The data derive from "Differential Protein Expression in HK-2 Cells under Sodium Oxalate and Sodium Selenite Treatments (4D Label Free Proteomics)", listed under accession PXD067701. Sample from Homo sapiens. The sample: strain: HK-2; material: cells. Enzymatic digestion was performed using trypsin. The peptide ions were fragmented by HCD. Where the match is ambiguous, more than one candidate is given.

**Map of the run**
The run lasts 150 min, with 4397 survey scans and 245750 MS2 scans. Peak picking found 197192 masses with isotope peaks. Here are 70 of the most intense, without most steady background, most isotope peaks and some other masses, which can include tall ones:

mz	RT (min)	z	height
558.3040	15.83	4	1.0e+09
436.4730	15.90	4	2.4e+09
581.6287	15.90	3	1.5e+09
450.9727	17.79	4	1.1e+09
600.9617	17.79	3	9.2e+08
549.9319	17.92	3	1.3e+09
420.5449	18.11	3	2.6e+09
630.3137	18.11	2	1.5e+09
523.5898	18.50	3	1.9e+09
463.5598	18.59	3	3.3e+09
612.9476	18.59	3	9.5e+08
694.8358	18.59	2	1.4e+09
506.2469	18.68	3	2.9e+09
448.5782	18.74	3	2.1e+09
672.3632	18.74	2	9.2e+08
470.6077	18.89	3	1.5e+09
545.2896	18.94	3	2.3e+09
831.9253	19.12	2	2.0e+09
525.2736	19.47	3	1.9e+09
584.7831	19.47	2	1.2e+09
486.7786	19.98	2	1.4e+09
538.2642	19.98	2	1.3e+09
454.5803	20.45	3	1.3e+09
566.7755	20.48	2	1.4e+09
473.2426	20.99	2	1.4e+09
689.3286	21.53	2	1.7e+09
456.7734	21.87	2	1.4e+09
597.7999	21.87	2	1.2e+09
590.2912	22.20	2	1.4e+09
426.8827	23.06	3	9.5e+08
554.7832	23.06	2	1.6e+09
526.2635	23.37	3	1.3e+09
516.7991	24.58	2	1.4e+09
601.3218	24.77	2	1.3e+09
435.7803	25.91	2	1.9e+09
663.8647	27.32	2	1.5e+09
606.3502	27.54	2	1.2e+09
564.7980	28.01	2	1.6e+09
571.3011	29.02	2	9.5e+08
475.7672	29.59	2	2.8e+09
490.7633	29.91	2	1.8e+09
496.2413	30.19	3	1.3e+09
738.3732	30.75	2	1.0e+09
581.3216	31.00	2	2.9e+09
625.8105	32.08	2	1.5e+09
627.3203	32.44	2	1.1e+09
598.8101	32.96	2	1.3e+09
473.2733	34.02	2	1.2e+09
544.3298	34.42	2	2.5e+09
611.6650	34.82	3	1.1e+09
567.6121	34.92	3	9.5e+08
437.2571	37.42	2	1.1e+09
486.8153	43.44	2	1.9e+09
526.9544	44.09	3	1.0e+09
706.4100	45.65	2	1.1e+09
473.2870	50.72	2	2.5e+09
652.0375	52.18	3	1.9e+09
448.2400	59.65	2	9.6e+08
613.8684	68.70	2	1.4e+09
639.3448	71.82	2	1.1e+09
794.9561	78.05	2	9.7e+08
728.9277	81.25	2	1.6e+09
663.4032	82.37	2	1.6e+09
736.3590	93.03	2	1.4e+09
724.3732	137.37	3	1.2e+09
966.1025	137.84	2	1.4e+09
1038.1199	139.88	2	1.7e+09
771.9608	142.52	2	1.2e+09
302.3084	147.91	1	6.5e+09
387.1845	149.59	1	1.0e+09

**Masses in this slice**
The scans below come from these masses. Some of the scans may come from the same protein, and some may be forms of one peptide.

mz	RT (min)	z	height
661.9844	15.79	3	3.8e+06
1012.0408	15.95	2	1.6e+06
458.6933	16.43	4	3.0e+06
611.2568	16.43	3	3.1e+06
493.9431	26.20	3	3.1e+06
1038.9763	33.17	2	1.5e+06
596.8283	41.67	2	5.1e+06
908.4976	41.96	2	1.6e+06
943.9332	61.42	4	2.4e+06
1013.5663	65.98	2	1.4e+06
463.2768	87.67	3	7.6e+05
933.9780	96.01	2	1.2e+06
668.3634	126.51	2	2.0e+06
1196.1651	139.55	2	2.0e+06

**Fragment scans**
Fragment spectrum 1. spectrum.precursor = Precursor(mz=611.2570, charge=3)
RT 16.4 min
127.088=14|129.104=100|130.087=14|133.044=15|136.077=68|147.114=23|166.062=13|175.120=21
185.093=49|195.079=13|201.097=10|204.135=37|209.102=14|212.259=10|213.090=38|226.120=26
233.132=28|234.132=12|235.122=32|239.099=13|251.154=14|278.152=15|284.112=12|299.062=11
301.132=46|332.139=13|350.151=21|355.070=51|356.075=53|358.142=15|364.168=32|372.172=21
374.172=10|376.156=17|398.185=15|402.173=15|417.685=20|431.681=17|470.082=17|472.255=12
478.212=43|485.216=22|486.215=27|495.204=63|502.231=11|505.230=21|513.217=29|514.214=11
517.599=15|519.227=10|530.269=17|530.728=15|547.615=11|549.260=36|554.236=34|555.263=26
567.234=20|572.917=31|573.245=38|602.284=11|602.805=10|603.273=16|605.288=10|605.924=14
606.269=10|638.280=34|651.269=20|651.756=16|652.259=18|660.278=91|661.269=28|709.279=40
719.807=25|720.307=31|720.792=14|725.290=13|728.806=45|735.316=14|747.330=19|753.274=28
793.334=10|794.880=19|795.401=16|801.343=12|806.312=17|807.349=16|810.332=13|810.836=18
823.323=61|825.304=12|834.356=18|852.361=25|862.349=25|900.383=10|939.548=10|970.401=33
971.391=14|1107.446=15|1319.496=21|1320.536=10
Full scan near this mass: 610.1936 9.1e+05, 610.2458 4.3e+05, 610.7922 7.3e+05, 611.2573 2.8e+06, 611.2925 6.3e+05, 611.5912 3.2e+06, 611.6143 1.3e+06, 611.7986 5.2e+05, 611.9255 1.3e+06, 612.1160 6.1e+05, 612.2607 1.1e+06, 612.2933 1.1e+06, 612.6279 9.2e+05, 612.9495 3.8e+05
Best candidate: DPYHPDHFNC[Carbamidomethyl]ANC[Carbamidomethyl]GK
Match probability: 0.99
From: LIM and senescent cell antigen-like-containing domain protein 1 (LIMS1, P48059)
Matched peaks: y(1)-H2O = 129.104 | y(1)-NH3 = 130.087 | imm C(cam) = 133.044 | imm Y = 136.077 | y(1) = 147.114 | a(2) = 185.093 | b(2)-H2O = 195.079 | y(2) = 204.135 | b(2) = 213.090 | internal HPD = 350.151 | b(3)-H2O = 358.142 | y(3) = 364.168 | b(3) = 376.156 | internal PYH = 398.185 | b(7)^2+ = 431.681 | y(4) = 478.212 | a(4) = 485.216 | b(4)-H2O = 495.204 | b(4) = 513.217 | y(5) = 549.260 | y(9)^2+ = 554.236 | y(11)-H2O^2+ = 651.269 | y(11)-NH3^2+ = 651.756 | y(11)-NH3^2+ isotope = 652.259 | y(11)^2+ = 660.278 | y(6) = 709.279 | y(12)-H2O^2+ = 719.807 | y(12)-H2O^2+ isotope = 720.307 | b(6) = 725.290 | y(12)^2+ = 728.806 | internal PYHPDH = 747.330 | y(13)-H2O^2+ = 801.343 | y(7)-NH3 = 806.312 | y(13)^2+ = 810.332 | y(13)^2+ isotope = 810.836 | y(7) = 823.323 | a(7) = 834.356 | b(7) = 862.349 | y(8) = 970.401 | y(9) = 1107.446

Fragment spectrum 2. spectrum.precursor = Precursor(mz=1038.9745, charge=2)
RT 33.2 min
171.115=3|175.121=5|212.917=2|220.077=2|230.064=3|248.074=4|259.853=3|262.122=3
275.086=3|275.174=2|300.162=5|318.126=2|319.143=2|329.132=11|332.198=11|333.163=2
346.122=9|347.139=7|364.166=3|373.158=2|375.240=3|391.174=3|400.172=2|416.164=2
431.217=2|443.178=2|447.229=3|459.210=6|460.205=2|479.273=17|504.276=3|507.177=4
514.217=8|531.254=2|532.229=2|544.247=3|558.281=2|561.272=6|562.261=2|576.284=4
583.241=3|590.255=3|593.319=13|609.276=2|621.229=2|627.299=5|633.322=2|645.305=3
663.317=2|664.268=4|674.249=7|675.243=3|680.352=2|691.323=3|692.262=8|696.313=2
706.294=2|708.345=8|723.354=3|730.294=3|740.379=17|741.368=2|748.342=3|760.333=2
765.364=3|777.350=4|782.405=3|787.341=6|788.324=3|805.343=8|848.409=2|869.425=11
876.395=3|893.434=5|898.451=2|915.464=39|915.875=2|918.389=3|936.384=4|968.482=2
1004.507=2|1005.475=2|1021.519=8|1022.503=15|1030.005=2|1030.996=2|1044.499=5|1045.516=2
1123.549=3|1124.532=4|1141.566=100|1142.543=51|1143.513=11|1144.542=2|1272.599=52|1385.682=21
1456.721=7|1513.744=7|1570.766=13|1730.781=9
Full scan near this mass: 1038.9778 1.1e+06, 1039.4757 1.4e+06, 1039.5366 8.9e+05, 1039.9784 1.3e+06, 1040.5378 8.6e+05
Best candidate: C[Carbamidomethyl]SVC[Carbamidomethyl]GGAIMPEPGQEETVR
Match probability: 0.99
From: Thyroid receptor-interacting protein 6 (TRIP6, Q15654)
Matched peaks: y(1) = 175.121 | a(2) = 220.077 | b(2)-H2O = 230.064 | b(2) = 248.074 | a(3) = 319.143 | b(3)-H2O = 329.132 | internal C[Carbamidomethyl]GGA = 346.122 | b(3) = 347.139 | y(3) = 375.240 | internal EETV = 459.210 | y(4) = 504.276 | b(4) = 507.177 | b(6) = 621.229 | y(5) = 633.322 | b(7)-H2O = 674.249 | b(7) = 692.262 | a(8) = 777.350 | b(8)-H2O = 787.341 | b(8) = 805.343 | y(8)-NH3 = 898.451 | y(8) = 915.464 | b(9) = 936.384 | y(9) = 1044.499 | y(10)-H2O = 1123.549 | y(10)-NH3 = 1124.532 | y(10) = 1141.566 | y(11) = 1272.599 | y(12) = 1385.682 | y(13) = 1456.721 | y(14) = 1513.744 | y(15) = 1570.766 | y(16) = 1730.781

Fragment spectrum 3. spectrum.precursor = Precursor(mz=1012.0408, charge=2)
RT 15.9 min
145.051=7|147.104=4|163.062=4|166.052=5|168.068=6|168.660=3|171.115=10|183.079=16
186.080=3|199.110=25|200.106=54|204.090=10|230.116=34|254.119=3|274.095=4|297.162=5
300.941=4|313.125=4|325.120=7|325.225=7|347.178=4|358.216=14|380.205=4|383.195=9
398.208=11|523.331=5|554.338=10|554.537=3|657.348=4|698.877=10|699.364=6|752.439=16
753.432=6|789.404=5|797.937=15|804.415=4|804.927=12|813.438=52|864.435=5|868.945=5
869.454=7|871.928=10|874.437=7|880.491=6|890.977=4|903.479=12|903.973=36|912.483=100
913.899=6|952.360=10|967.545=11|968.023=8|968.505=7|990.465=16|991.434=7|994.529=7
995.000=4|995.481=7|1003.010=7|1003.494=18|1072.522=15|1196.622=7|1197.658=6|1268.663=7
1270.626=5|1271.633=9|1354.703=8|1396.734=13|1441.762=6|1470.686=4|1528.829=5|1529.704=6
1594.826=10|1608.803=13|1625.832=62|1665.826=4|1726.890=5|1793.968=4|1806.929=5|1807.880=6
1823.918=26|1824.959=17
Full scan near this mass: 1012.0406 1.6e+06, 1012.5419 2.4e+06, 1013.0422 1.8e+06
Best candidate: AQPTPSSSATQSKPTPVKPN
Match probability: 0.80
From: WD repeat-containing protein 5 (WDR5, P61964), if the peptide is right
Matched peaks: internal PT-CO = 171.115 | b(2)-NH3 = 183.079 | internal PT = 199.110 | b(2) = 200.106 | y(2) = 230.116 | b(3) = 297.162 | internal PVK = 325.225 | y(3) = 358.216 | internal PTPS = 383.195 | b(4) = 398.208 | internal PTPVK = 523.331 | y(5) = 554.338 | y(7) = 752.439 | y(16)-H2O^2+ = 804.415 | y(16)-NH3^2+ = 804.927 | y(16)^2+ = 813.438 | y(18)-H2O^2+ = 903.479 | y(18)-NH3^2+ = 903.973 | y(18)^2+ = 912.483 | y(9) = 967.545 | precursor-H2O^2+ = 1003.010 | precursor-NH3^2+ = 1003.494 | b(13) = 1271.633 | y(14) = 1441.762 | y(15) = 1528.829 | y(16)-NH3 = 1608.803 | y(16) = 1625.832 | b(17) = 1665.826 | y(17) = 1726.890 | b(18) = 1793.968 | y(18)-NH3 = 1806.929 | y(18) = 1823.918

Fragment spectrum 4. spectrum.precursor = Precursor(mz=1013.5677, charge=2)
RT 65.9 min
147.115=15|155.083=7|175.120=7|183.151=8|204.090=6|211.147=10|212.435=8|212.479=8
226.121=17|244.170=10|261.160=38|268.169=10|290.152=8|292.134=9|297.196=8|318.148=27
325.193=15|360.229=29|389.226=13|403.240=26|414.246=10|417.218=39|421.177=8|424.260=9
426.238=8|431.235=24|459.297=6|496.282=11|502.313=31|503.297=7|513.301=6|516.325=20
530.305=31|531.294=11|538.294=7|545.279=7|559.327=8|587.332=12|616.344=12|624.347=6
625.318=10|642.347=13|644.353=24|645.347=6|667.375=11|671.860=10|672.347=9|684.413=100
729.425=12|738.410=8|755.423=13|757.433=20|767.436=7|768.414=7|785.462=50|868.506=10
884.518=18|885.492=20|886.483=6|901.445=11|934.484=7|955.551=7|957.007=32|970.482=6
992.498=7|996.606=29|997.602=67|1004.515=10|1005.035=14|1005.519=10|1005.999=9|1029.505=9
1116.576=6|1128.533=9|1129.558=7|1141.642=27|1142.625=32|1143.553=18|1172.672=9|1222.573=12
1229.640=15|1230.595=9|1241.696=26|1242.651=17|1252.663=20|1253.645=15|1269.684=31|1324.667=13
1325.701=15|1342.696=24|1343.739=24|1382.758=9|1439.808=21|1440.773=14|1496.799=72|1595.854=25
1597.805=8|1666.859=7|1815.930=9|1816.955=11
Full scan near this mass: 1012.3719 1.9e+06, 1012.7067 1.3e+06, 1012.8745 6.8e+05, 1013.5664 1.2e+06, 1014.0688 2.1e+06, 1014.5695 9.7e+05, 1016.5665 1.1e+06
Best candidate: LPGYVGGIQEGAVTPAGVVNK
Match probability: 0.99
From: 7-dehydrocholesterol reductase (DHCR7, Q9UBM7)
Matched peaks: y(1) = 147.115 | internal PG = 155.083 | a(2) = 183.151 | b(2) = 211.147 | internal PAG = 226.121 | y(2) = 261.160 | b(3) = 268.169 | internal PGY = 318.148 | internal PAGV = 325.193 | y(3) = 360.229 | a(4) = 403.240 | internal PGYV = 417.218 | internal PAGVV = 424.260 | b(4) = 431.235 | y(4) = 459.297 | y(5) = 516.325 | b(5) = 530.305 | a(6) = 559.327 | b(6) = 587.332 | b(7) = 644.353 | y(7)-NH3 = 667.375 | y(7) = 684.413 | b(8) = 757.433 | y(8)-H2O = 767.436 | y(8)-NH3 = 768.414 | y(8) = 785.462 | y(9) = 884.518 | b(9) = 885.492 | y(10) = 955.551 | y(20)^2+ = 957.007 | precursor-NH3^2+ = 1005.035 | y(12) = 1141.642 | y(13)-NH3 = 1252.663 | y(13) = 1269.684 | b(14)-NH3 = 1325.701 | b(14) = 1342.696 | y(14) = 1382.758 | y(15) = 1439.808 | y(16) = 1496.799 | y(17) = 1595.854 | b(18) = 1666.859

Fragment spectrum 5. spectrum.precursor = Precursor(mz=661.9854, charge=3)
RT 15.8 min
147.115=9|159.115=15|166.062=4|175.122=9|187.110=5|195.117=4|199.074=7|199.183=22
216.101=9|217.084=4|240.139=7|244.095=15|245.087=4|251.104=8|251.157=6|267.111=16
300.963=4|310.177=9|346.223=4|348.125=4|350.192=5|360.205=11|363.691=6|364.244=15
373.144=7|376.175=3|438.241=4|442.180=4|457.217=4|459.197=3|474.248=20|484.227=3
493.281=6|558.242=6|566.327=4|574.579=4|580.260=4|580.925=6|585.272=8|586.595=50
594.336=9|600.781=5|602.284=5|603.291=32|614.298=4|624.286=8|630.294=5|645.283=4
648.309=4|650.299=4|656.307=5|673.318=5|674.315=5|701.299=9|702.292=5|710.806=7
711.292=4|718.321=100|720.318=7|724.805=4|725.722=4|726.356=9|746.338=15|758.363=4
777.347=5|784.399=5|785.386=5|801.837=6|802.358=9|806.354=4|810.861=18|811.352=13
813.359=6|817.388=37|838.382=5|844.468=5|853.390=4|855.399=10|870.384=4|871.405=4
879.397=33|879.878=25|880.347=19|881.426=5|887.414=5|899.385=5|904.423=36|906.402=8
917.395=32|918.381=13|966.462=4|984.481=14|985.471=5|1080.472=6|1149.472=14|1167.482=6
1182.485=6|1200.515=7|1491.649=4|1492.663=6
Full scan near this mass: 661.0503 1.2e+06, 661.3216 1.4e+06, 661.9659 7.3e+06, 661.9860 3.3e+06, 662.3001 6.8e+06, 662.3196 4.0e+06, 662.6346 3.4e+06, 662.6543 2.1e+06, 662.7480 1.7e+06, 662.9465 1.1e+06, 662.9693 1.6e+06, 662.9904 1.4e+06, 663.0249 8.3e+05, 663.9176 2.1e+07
Best candidate: IIHEAGYSEEEC[Carbamidomethyl]KQYK
Match probability: 0.99
From: Guanine nucleotide-binding protein G(i) subunit alpha-1 (GNAI1, P63096)
Matched peaks: y(1) = 147.115 | a(2) = 199.183 | y(2) = 310.177 | b(3)-H2O = 346.223 | y(5)^2+ = 363.691 | y(3) = 438.241 | b(4) = 493.281 | y(4) = 566.327 | y(15)^3+ = 624.286 | precursor-NH3^3+ = 656.307 | y(11)-NH3^2+ = 702.292 | y(11)^2+ = 710.806 | y(5) = 726.356 | y(12)^2+ = 746.338 | b(7) = 784.399 | y(13)-H2O^2+ = 801.837 | y(13)^2+ = 810.861 | y(6)-NH3 = 838.382 | y(6) = 855.399 | y(14)-H2O^2+ = 870.384 | y(9) = 1200.515 | y(12) = 1491.649 | y(12) isotope = 1492.663

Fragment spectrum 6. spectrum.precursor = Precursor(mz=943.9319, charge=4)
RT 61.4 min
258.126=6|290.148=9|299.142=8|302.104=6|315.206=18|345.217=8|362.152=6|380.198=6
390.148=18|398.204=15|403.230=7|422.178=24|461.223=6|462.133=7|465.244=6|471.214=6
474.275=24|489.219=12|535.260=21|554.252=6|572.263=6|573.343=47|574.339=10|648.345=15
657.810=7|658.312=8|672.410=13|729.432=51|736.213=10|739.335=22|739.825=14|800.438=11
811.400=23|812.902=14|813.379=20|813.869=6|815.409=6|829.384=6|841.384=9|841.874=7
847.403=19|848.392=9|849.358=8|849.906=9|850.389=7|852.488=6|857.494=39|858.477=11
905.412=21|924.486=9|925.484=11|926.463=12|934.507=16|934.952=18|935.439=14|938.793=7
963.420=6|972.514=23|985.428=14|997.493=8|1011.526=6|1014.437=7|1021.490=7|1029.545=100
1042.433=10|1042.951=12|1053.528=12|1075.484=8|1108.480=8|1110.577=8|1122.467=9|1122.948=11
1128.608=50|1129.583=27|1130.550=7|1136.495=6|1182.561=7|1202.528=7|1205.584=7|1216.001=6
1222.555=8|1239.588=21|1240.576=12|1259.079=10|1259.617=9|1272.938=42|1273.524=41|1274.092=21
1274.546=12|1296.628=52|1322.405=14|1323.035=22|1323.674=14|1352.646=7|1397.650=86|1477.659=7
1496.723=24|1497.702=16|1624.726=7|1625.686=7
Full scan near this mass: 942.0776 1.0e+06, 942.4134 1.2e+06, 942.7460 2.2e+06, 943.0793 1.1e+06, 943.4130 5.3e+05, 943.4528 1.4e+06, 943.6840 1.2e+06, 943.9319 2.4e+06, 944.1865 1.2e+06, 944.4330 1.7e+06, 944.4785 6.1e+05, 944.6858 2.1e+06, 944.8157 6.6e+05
Best candidate: LVHDMNHPPSGEYFGQC[Carbamidomethyl]GGC[Carbamidomethyl]GEDVVGDGAGVVALDR picked at isotope +1
Match probability: 0.60
From: Thyroid receptor-interacting protein 6 (TRIP6, Q15654), if the peptide is right
Matched peaks: y(2) = 290.148 | y(3) = 403.230 | internal C[Carbamidomethyl]GED = 462.133 | b(4) = 465.244 | y(4) = 474.275 | y(5) = 573.343 | b(12)^2+ = 657.810 | b(12)^2+ isotope = 658.312 | y(6) = 672.410 | y(7) = 729.432 | b(13)^2+ = 739.335 | b(7)-H2O = 829.384 | b(15)^2+ = 841.384 | b(7) = 847.403 | y(9) = 857.494 | b(16)^2+ = 905.412 | y(10) = 972.514 | b(17)^2+ = 985.428 | y(11)-H2O = 1011.526 | y(11) = 1029.545 | b(19)^2+ = 1042.433 | y(12)-H2O = 1110.577 | b(20)^2+ = 1122.467 | y(12) = 1128.608 | b(13) = 1477.659 | b(14) = 1624.726

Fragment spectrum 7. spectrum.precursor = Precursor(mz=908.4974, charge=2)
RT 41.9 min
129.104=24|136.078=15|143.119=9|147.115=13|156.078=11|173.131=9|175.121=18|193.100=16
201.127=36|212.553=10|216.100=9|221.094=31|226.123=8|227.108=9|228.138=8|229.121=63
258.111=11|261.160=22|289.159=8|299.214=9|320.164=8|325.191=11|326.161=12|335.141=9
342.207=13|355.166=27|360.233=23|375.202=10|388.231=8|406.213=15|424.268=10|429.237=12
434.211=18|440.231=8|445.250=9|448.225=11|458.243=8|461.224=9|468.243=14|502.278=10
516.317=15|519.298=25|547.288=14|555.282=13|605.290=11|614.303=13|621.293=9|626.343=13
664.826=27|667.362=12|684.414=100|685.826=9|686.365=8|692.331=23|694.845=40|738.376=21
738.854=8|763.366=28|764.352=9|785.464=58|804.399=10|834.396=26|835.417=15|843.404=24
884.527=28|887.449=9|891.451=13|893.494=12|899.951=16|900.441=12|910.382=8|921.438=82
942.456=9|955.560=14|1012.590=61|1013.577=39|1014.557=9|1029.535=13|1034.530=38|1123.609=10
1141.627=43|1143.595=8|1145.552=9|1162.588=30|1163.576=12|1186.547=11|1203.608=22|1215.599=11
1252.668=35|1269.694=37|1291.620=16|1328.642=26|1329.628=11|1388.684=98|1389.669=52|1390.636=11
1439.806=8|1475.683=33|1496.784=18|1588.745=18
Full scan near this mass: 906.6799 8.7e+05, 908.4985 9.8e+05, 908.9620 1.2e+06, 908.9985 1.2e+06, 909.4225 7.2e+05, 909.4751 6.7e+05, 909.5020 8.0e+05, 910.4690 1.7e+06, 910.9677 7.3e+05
Compared with scan 4, the neutral mass is about 210.14 Da lighter. Recurring here: that scan's y(5), y(7), y(8), y(9), y(10), y(12), y(13) and y(15). Shifted by that mass: that scan's b(4) to 221.094 (b(2) here), b(5) to 320.164 (b(3) here), b(7) to 434.211 (b(5) here), b(8) to 547.288 (b(6) here).
Best candidate: GYVGGIQEGAVTPAGVVNK
Match probability: 0.99
From: 7-dehydrocholesterol reductase (DHCR7, Q9UBM7)
Matched peaks: y(1)-H2O = 129.104 | imm Y = 136.078 | y(1) = 147.115 | a(2) = 193.100 | b(2) = 221.094 | internal PAG = 226.123 | internal GGI = 228.138 | internal EGA = 258.111 | y(2) = 261.160 | b(3) = 320.164 | internal PAGV = 325.191 | y(3) = 360.233 | a(5) = 406.213 | b(5) = 434.211 | y(5) = 516.317 | a(6) = 519.298 | b(6) = 547.288 | y(13)-H2O^2+ = 626.343 | y(7) = 684.414 | y(8) = 785.464 | b(8) = 804.399 | b(9)-H2O = 843.404 | y(9) = 884.527 | y(10) = 955.560 | y(11) = 1012.590 | y(12)-H2O = 1123.609 | y(12) = 1141.627 | y(13)-NH3 = 1252.668 | y(13) = 1269.694 | y(15) = 1439.806

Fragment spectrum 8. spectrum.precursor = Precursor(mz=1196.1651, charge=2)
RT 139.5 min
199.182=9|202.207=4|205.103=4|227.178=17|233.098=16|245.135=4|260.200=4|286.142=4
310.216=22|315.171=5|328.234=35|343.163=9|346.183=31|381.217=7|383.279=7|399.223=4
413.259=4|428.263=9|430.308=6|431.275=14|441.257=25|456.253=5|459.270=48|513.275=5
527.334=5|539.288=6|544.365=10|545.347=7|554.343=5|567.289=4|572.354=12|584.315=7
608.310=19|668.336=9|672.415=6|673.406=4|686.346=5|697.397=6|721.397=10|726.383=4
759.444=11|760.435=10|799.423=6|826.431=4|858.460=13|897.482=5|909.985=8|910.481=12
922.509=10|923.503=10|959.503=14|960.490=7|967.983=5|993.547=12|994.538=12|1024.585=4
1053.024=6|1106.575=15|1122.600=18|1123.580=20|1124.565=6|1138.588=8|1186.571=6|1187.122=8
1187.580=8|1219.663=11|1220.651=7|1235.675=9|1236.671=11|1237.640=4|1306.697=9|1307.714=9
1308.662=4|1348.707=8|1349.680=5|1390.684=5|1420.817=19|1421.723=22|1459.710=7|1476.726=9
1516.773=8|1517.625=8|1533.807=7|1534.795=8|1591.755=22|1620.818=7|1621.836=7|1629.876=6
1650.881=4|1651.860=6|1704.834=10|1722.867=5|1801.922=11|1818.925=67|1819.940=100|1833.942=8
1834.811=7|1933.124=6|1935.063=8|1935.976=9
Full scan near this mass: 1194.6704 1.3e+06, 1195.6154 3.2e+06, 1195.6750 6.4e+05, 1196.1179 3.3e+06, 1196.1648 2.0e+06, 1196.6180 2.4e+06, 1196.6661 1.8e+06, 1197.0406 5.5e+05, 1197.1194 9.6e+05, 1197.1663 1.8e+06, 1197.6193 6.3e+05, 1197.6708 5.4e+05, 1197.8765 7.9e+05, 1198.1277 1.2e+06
Best candidate: IITMLPTSIN[Deamidated]AIEAYSGANGILK
Match probability: 0.95
From: 3-hydroxyisobutyrate dehydrogenase, mitochondrial (HIBADH, P31937)
Matched peaks: a(2) = 199.182 | b(2) = 227.178 | y(2) = 260.200 | internal PTS = 286.142 | b(3)-H2O = 310.216 | internal ITM = 346.183 | y(4) = 430.308 | a(4) = 431.275 | b(4)-H2O = 441.257 | b(4) = 459.270 | y(5)-NH3 = 527.334 | b(5)-H2O = 554.343 | b(5) = 572.354 | y(7) = 672.415 | y(8) = 759.444 | y(18)^2+ = 910.481 | y(9) = 922.509 | y(10) = 993.547 | y(11) = 1122.600 | y(12) = 1235.675 | y(12) isotope = 1236.671 | y(13) = 1306.697 | y(14) = 1421.723 | y(15) = 1534.795 | y(16) = 1621.836 | y(18)-H2O = 1801.922 | y(18) = 1819.940

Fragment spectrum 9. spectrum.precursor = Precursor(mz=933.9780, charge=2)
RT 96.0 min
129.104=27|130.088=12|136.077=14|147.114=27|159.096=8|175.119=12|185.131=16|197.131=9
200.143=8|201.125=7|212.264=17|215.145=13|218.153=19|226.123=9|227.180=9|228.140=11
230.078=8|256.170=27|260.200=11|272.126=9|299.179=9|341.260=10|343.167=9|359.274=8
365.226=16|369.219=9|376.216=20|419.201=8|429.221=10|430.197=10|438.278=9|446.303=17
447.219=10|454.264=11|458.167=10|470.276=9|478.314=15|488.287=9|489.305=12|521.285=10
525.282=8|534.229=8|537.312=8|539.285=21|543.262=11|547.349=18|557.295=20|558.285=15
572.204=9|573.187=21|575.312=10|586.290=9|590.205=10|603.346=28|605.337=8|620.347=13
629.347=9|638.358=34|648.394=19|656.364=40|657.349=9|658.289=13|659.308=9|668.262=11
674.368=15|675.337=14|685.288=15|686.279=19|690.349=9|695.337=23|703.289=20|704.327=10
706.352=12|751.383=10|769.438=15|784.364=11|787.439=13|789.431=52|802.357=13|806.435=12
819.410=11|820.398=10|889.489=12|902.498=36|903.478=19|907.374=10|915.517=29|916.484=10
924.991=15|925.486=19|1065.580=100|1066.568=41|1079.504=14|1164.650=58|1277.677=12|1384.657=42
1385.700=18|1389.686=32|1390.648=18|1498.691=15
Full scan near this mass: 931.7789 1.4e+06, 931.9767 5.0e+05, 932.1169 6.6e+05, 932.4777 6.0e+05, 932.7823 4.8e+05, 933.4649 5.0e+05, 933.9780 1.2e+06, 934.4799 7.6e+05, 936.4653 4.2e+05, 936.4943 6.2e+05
Best candidate: SGSEDNLVYIWNLQTK
Match probability: 0.99
From: WD repeat-containing protein 5 (WDR5, P61964) (or a close relative)
Matched peaks: y(1)-H2O = 129.104 | y(1)-NH3 = 130.088 | imm Y = 136.077 | y(1) = 147.114 | y(3) = 376.216 | y(4) = 489.305 | b(6)-H2O = 572.204 | b(6)-NH3 = 573.187 | b(6) = 590.205 | y(5) = 603.346 | b(7)-H2O = 685.288 | b(7) = 703.289 | y(6) = 789.431 | b(8) = 802.357 | y(7) = 902.498 | y(8) = 1065.580 | y(9) = 1164.650

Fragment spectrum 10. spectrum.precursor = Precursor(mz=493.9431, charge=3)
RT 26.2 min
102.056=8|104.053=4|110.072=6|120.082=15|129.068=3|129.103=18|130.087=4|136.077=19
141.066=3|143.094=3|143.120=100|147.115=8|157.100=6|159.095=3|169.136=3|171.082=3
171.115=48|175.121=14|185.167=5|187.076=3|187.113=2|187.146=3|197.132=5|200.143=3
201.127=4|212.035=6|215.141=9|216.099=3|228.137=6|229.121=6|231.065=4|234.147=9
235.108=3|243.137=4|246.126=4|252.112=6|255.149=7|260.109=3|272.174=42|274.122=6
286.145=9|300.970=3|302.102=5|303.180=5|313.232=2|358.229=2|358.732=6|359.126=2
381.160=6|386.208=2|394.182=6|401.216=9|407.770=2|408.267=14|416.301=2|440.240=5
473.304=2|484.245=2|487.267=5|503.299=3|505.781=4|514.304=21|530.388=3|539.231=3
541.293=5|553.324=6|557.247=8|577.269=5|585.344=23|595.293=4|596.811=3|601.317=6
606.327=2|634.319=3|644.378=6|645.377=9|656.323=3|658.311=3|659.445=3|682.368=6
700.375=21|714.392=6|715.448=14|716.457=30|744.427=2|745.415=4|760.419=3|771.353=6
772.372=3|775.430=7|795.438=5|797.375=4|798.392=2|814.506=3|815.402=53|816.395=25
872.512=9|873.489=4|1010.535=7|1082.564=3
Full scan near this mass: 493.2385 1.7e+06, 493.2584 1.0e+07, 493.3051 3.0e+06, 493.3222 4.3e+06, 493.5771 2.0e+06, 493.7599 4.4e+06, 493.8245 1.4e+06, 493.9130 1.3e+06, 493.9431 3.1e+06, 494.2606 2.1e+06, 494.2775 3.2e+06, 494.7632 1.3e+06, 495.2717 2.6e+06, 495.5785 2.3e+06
Best candidate: IGVEAGGTLELHGAR
Match probability: 0.99
From: Cell surface hyaluronidase CEMIP2 (CEMIP2, Q9UHN6)
Matched peaks: imm E = 102.056 | imm H = 110.072 | a(2) = 143.120 | b(2) = 171.115 | y(1) = 175.121 | internal GGT = 216.099 | y(3) = 303.180 | y(4) = 440.240 | y(10)^2+ = 505.781 | y(11)^2+ = 541.293 | y(5) = 553.324 | y(12)-H2O^2+ = 596.811 | y(6) = 682.368 | y(7) = 795.438 | y(10) = 1010.535

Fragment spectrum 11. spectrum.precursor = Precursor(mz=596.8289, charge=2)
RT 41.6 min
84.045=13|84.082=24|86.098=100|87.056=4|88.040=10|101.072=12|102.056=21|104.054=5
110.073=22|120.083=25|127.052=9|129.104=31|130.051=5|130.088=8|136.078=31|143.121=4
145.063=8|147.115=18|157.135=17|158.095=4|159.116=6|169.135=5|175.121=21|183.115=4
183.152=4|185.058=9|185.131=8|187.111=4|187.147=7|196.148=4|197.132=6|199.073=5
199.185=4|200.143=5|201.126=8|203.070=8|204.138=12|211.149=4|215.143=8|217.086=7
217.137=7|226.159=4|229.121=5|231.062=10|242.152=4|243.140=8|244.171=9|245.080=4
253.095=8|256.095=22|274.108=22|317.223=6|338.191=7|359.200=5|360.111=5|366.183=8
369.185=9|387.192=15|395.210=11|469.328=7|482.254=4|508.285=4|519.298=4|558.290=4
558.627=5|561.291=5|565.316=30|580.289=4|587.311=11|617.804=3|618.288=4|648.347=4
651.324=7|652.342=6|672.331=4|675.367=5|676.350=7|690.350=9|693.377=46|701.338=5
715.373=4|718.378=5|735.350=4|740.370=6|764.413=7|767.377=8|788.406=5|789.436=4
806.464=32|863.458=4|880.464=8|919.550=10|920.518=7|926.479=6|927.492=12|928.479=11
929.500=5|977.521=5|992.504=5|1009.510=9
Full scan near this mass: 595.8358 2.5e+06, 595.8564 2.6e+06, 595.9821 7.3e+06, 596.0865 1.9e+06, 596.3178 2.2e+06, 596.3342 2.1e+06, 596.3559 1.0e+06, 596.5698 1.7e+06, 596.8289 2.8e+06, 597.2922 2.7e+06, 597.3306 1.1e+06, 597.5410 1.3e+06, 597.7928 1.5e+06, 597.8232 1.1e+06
Best candidate: GSELIQGLGYR
Match probability: 0.99
From: Cell surface hyaluronidase CEMIP2 (CEMIP2, Q9UHN6)
Matched peaks: imm E-H2O = 84.045 | imm L/I = 86.098 | imm Q = 101.072 | imm E = 102.056 | b(2)-H2O = 127.052 | imm Y = 136.078 | b(2) = 145.063 | y(1)-NH3 = 158.095 | y(1) = 175.121 | b(3)-H2O = 256.095 | b(3) = 274.108 | y(2) = 338.191 | a(4) = 359.200 | b(4)-H2O = 369.185 | b(4) = 387.192 | y(3) = 395.210 | y(5) = 565.316 | y(6)-NH3 = 676.350 | y(6) = 693.377 | y(7)-NH3 = 789.436 | y(7) = 806.464 | y(8) = 919.550

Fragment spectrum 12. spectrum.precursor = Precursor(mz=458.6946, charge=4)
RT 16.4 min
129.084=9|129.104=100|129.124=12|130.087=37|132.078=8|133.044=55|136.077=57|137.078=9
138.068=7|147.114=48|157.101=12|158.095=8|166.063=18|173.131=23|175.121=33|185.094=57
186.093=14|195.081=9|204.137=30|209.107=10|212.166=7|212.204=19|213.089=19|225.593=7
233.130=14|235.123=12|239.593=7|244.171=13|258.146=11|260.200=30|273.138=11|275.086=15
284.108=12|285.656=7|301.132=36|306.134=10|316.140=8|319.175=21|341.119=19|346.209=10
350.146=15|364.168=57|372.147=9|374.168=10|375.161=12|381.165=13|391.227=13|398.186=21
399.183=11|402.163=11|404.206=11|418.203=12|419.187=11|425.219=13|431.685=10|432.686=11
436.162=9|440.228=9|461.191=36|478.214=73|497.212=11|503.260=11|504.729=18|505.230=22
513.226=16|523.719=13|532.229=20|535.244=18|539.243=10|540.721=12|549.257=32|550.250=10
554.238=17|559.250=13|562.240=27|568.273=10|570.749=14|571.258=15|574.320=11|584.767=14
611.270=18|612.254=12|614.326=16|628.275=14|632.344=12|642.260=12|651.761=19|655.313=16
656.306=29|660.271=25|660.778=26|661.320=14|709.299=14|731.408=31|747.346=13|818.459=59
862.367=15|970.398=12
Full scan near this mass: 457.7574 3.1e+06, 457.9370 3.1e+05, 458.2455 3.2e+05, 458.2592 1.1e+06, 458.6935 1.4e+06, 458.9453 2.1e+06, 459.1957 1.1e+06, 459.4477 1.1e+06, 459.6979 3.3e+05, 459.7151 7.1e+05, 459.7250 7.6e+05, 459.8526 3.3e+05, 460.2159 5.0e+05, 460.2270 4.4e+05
Same neutral mass as scan 1, in a different charge state and at about the same time. The peaks in common include that scan's y(1), y(2), y(3), y(4), y(5), y(8), y(9)^2+ and y(11)^2+.
Best candidate: DPYHPDHFNC[Carbamidomethyl]ANC[Carbamidomethyl]GK
Match probability: 0.99
From: LIM and senescent cell antigen-like-containing domain protein 1 (LIMS1, P48059)
Matched peaks: y(1)-H2O = 129.104 | y(1)-NH3 = 130.087 | imm C(cam) = 133.044 | imm Y = 136.077 | y(1) = 147.114 | a(2) = 185.094 | b(2)-H2O = 195.081 | y(2) = 204.137 | b(2) = 213.089 | y(3) = 364.168 | b(9)^3+ = 375.161 | internal PYH = 398.186 | internal HFN = 399.183 | b(7)^2+ = 431.685 | y(4)-NH3 = 461.191 | y(4) = 478.214 | y(5)-NH3 = 532.229 | y(5) = 549.257 | y(9)^2+ = 554.238 | b(9)^2+ = 562.240 | b(10)^2+ = 642.260 | y(11)-NH3^2+ = 651.761 | y(11)^2+ = 660.271 | y(11)^2+ isotope = 660.778 | b(7) = 862.367 | y(8) = 970.398

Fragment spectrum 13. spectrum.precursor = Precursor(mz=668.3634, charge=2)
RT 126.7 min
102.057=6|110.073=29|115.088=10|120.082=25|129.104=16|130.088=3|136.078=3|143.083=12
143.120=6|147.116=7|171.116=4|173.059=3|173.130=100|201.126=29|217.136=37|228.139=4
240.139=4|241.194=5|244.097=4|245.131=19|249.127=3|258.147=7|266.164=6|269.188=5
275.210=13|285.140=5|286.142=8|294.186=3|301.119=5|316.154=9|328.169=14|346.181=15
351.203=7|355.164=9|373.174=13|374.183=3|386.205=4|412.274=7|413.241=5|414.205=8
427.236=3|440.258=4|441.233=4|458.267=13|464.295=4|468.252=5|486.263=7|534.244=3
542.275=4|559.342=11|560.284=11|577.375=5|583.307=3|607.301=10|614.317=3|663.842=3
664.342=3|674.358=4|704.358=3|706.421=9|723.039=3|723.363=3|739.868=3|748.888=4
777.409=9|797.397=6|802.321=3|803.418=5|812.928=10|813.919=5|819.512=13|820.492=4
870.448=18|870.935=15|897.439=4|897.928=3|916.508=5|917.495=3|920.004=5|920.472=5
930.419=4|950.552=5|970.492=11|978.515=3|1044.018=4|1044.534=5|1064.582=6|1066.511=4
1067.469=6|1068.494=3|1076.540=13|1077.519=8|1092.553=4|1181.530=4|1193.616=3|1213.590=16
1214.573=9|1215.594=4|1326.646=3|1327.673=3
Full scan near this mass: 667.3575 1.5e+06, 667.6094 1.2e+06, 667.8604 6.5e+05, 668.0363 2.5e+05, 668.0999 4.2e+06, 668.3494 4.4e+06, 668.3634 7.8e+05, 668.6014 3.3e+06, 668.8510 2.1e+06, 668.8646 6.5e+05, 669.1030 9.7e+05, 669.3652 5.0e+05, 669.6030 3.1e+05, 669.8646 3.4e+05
Best candidate: AAENMLEILGFK
Match probability: 0.90
From: Double-stranded RNA-binding protein Staufen homolog 1 (STAU1, O95793)
Matched peaks: imm E = 102.057 | a(2) = 115.088 | imm F = 120.082 | y(1)-H2O = 129.104 | y(1)-NH3 = 130.088 | b(2) = 143.083 | y(1) = 147.116 | y(2) = 294.186 | y(3) = 351.203 | y(4) = 464.295 | y(5) = 577.375 | y(6) = 706.421 | y(7) = 819.512 | y(8) = 950.552 | y(9) = 1064.582 | y(10) = 1193.616

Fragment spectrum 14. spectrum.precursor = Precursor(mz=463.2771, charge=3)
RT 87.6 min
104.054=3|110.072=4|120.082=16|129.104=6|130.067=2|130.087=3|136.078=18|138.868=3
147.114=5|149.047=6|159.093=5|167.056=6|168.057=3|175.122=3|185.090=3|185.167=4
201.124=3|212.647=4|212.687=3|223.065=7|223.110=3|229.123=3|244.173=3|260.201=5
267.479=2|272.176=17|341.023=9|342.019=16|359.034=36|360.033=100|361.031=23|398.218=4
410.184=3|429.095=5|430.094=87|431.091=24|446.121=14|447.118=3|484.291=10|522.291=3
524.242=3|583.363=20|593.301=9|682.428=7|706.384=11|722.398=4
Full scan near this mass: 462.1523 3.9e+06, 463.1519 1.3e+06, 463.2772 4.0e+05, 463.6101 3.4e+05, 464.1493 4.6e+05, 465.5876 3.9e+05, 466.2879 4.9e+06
Best candidate: DRIVVVLDSMIK
Match probability: 0.90
From: WD repeat domain phosphoinositide-interacting protein 3 (WDR45B, Q5MNZ6)
Matched peaks: imm M = 104.054 | y(1)-H2O = 129.104 | y(1)-NH3 = 130.087 | y(1) = 147.114 | y(2) = 260.201 | b(4) = 484.291 | b(5) = 583.363 | y(5) = 593.301 | b(6) = 682.428 | y(6) = 706.384

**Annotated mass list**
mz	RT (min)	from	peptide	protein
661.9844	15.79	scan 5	IIHEAGYSEEEC[Carbamidomethyl]KQYK	GNAI1
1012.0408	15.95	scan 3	AQPTPSSSATQSKPTPVKPN (uncertain)	WDR5, if the peptide is right
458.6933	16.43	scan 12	DPYHPDHFNC[Carbamidomethyl]ANC[Carbamidomethyl]GK	LIMS1
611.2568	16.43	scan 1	DPYHPDHFNC[Carbamidomethyl]ANC[Carbamidomethyl]GK	LIMS1
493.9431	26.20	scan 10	IGVEAGGTLELHGAR	CEMIP2
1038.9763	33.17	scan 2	C[Carbamidomethyl]SVC[Carbamidomethyl]GGAIMPEPGQEETVR	TRIP6
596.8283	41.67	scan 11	GSELIQGLGYR	CEMIP2
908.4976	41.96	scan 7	GYVGGIQEGAVTPAGVVNK	DHCR7
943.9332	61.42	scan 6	LVHDMNHPPSGEYFGQC[Carbamidomethyl]GGC[Carbamidomethyl]GEDVVGDGAGVVALDR picked at isotope +1 (uncertain)	TRIP6, if the peptide is right
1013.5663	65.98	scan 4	LPGYVGGIQEGAVTPAGVVNK	DHCR7
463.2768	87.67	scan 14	DRIVVVLDSMIK	WDR45B
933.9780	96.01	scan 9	SGSEDNLVYIWNLQTK	WDR5 (or a close relative)
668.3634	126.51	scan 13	AAENMLEILGFK	STAU1
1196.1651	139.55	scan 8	IITMLPTSIN[Deamidated]AIEAYSGANGILK	HIBADH

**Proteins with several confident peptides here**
- Scans 4 and 7: 2 peptides of 7-dehydrocholesterol reductase (DHCR7, Q9UBM7). These scans cover residues 122-142 of its 475 residues.
- Scans 10 and 11: 2 peptides of Cell surface hyaluronidase CEMIP2 (CEMIP2, Q9UHN6). These scans cover residues 222-236 and 335-345 of its 1383 residues.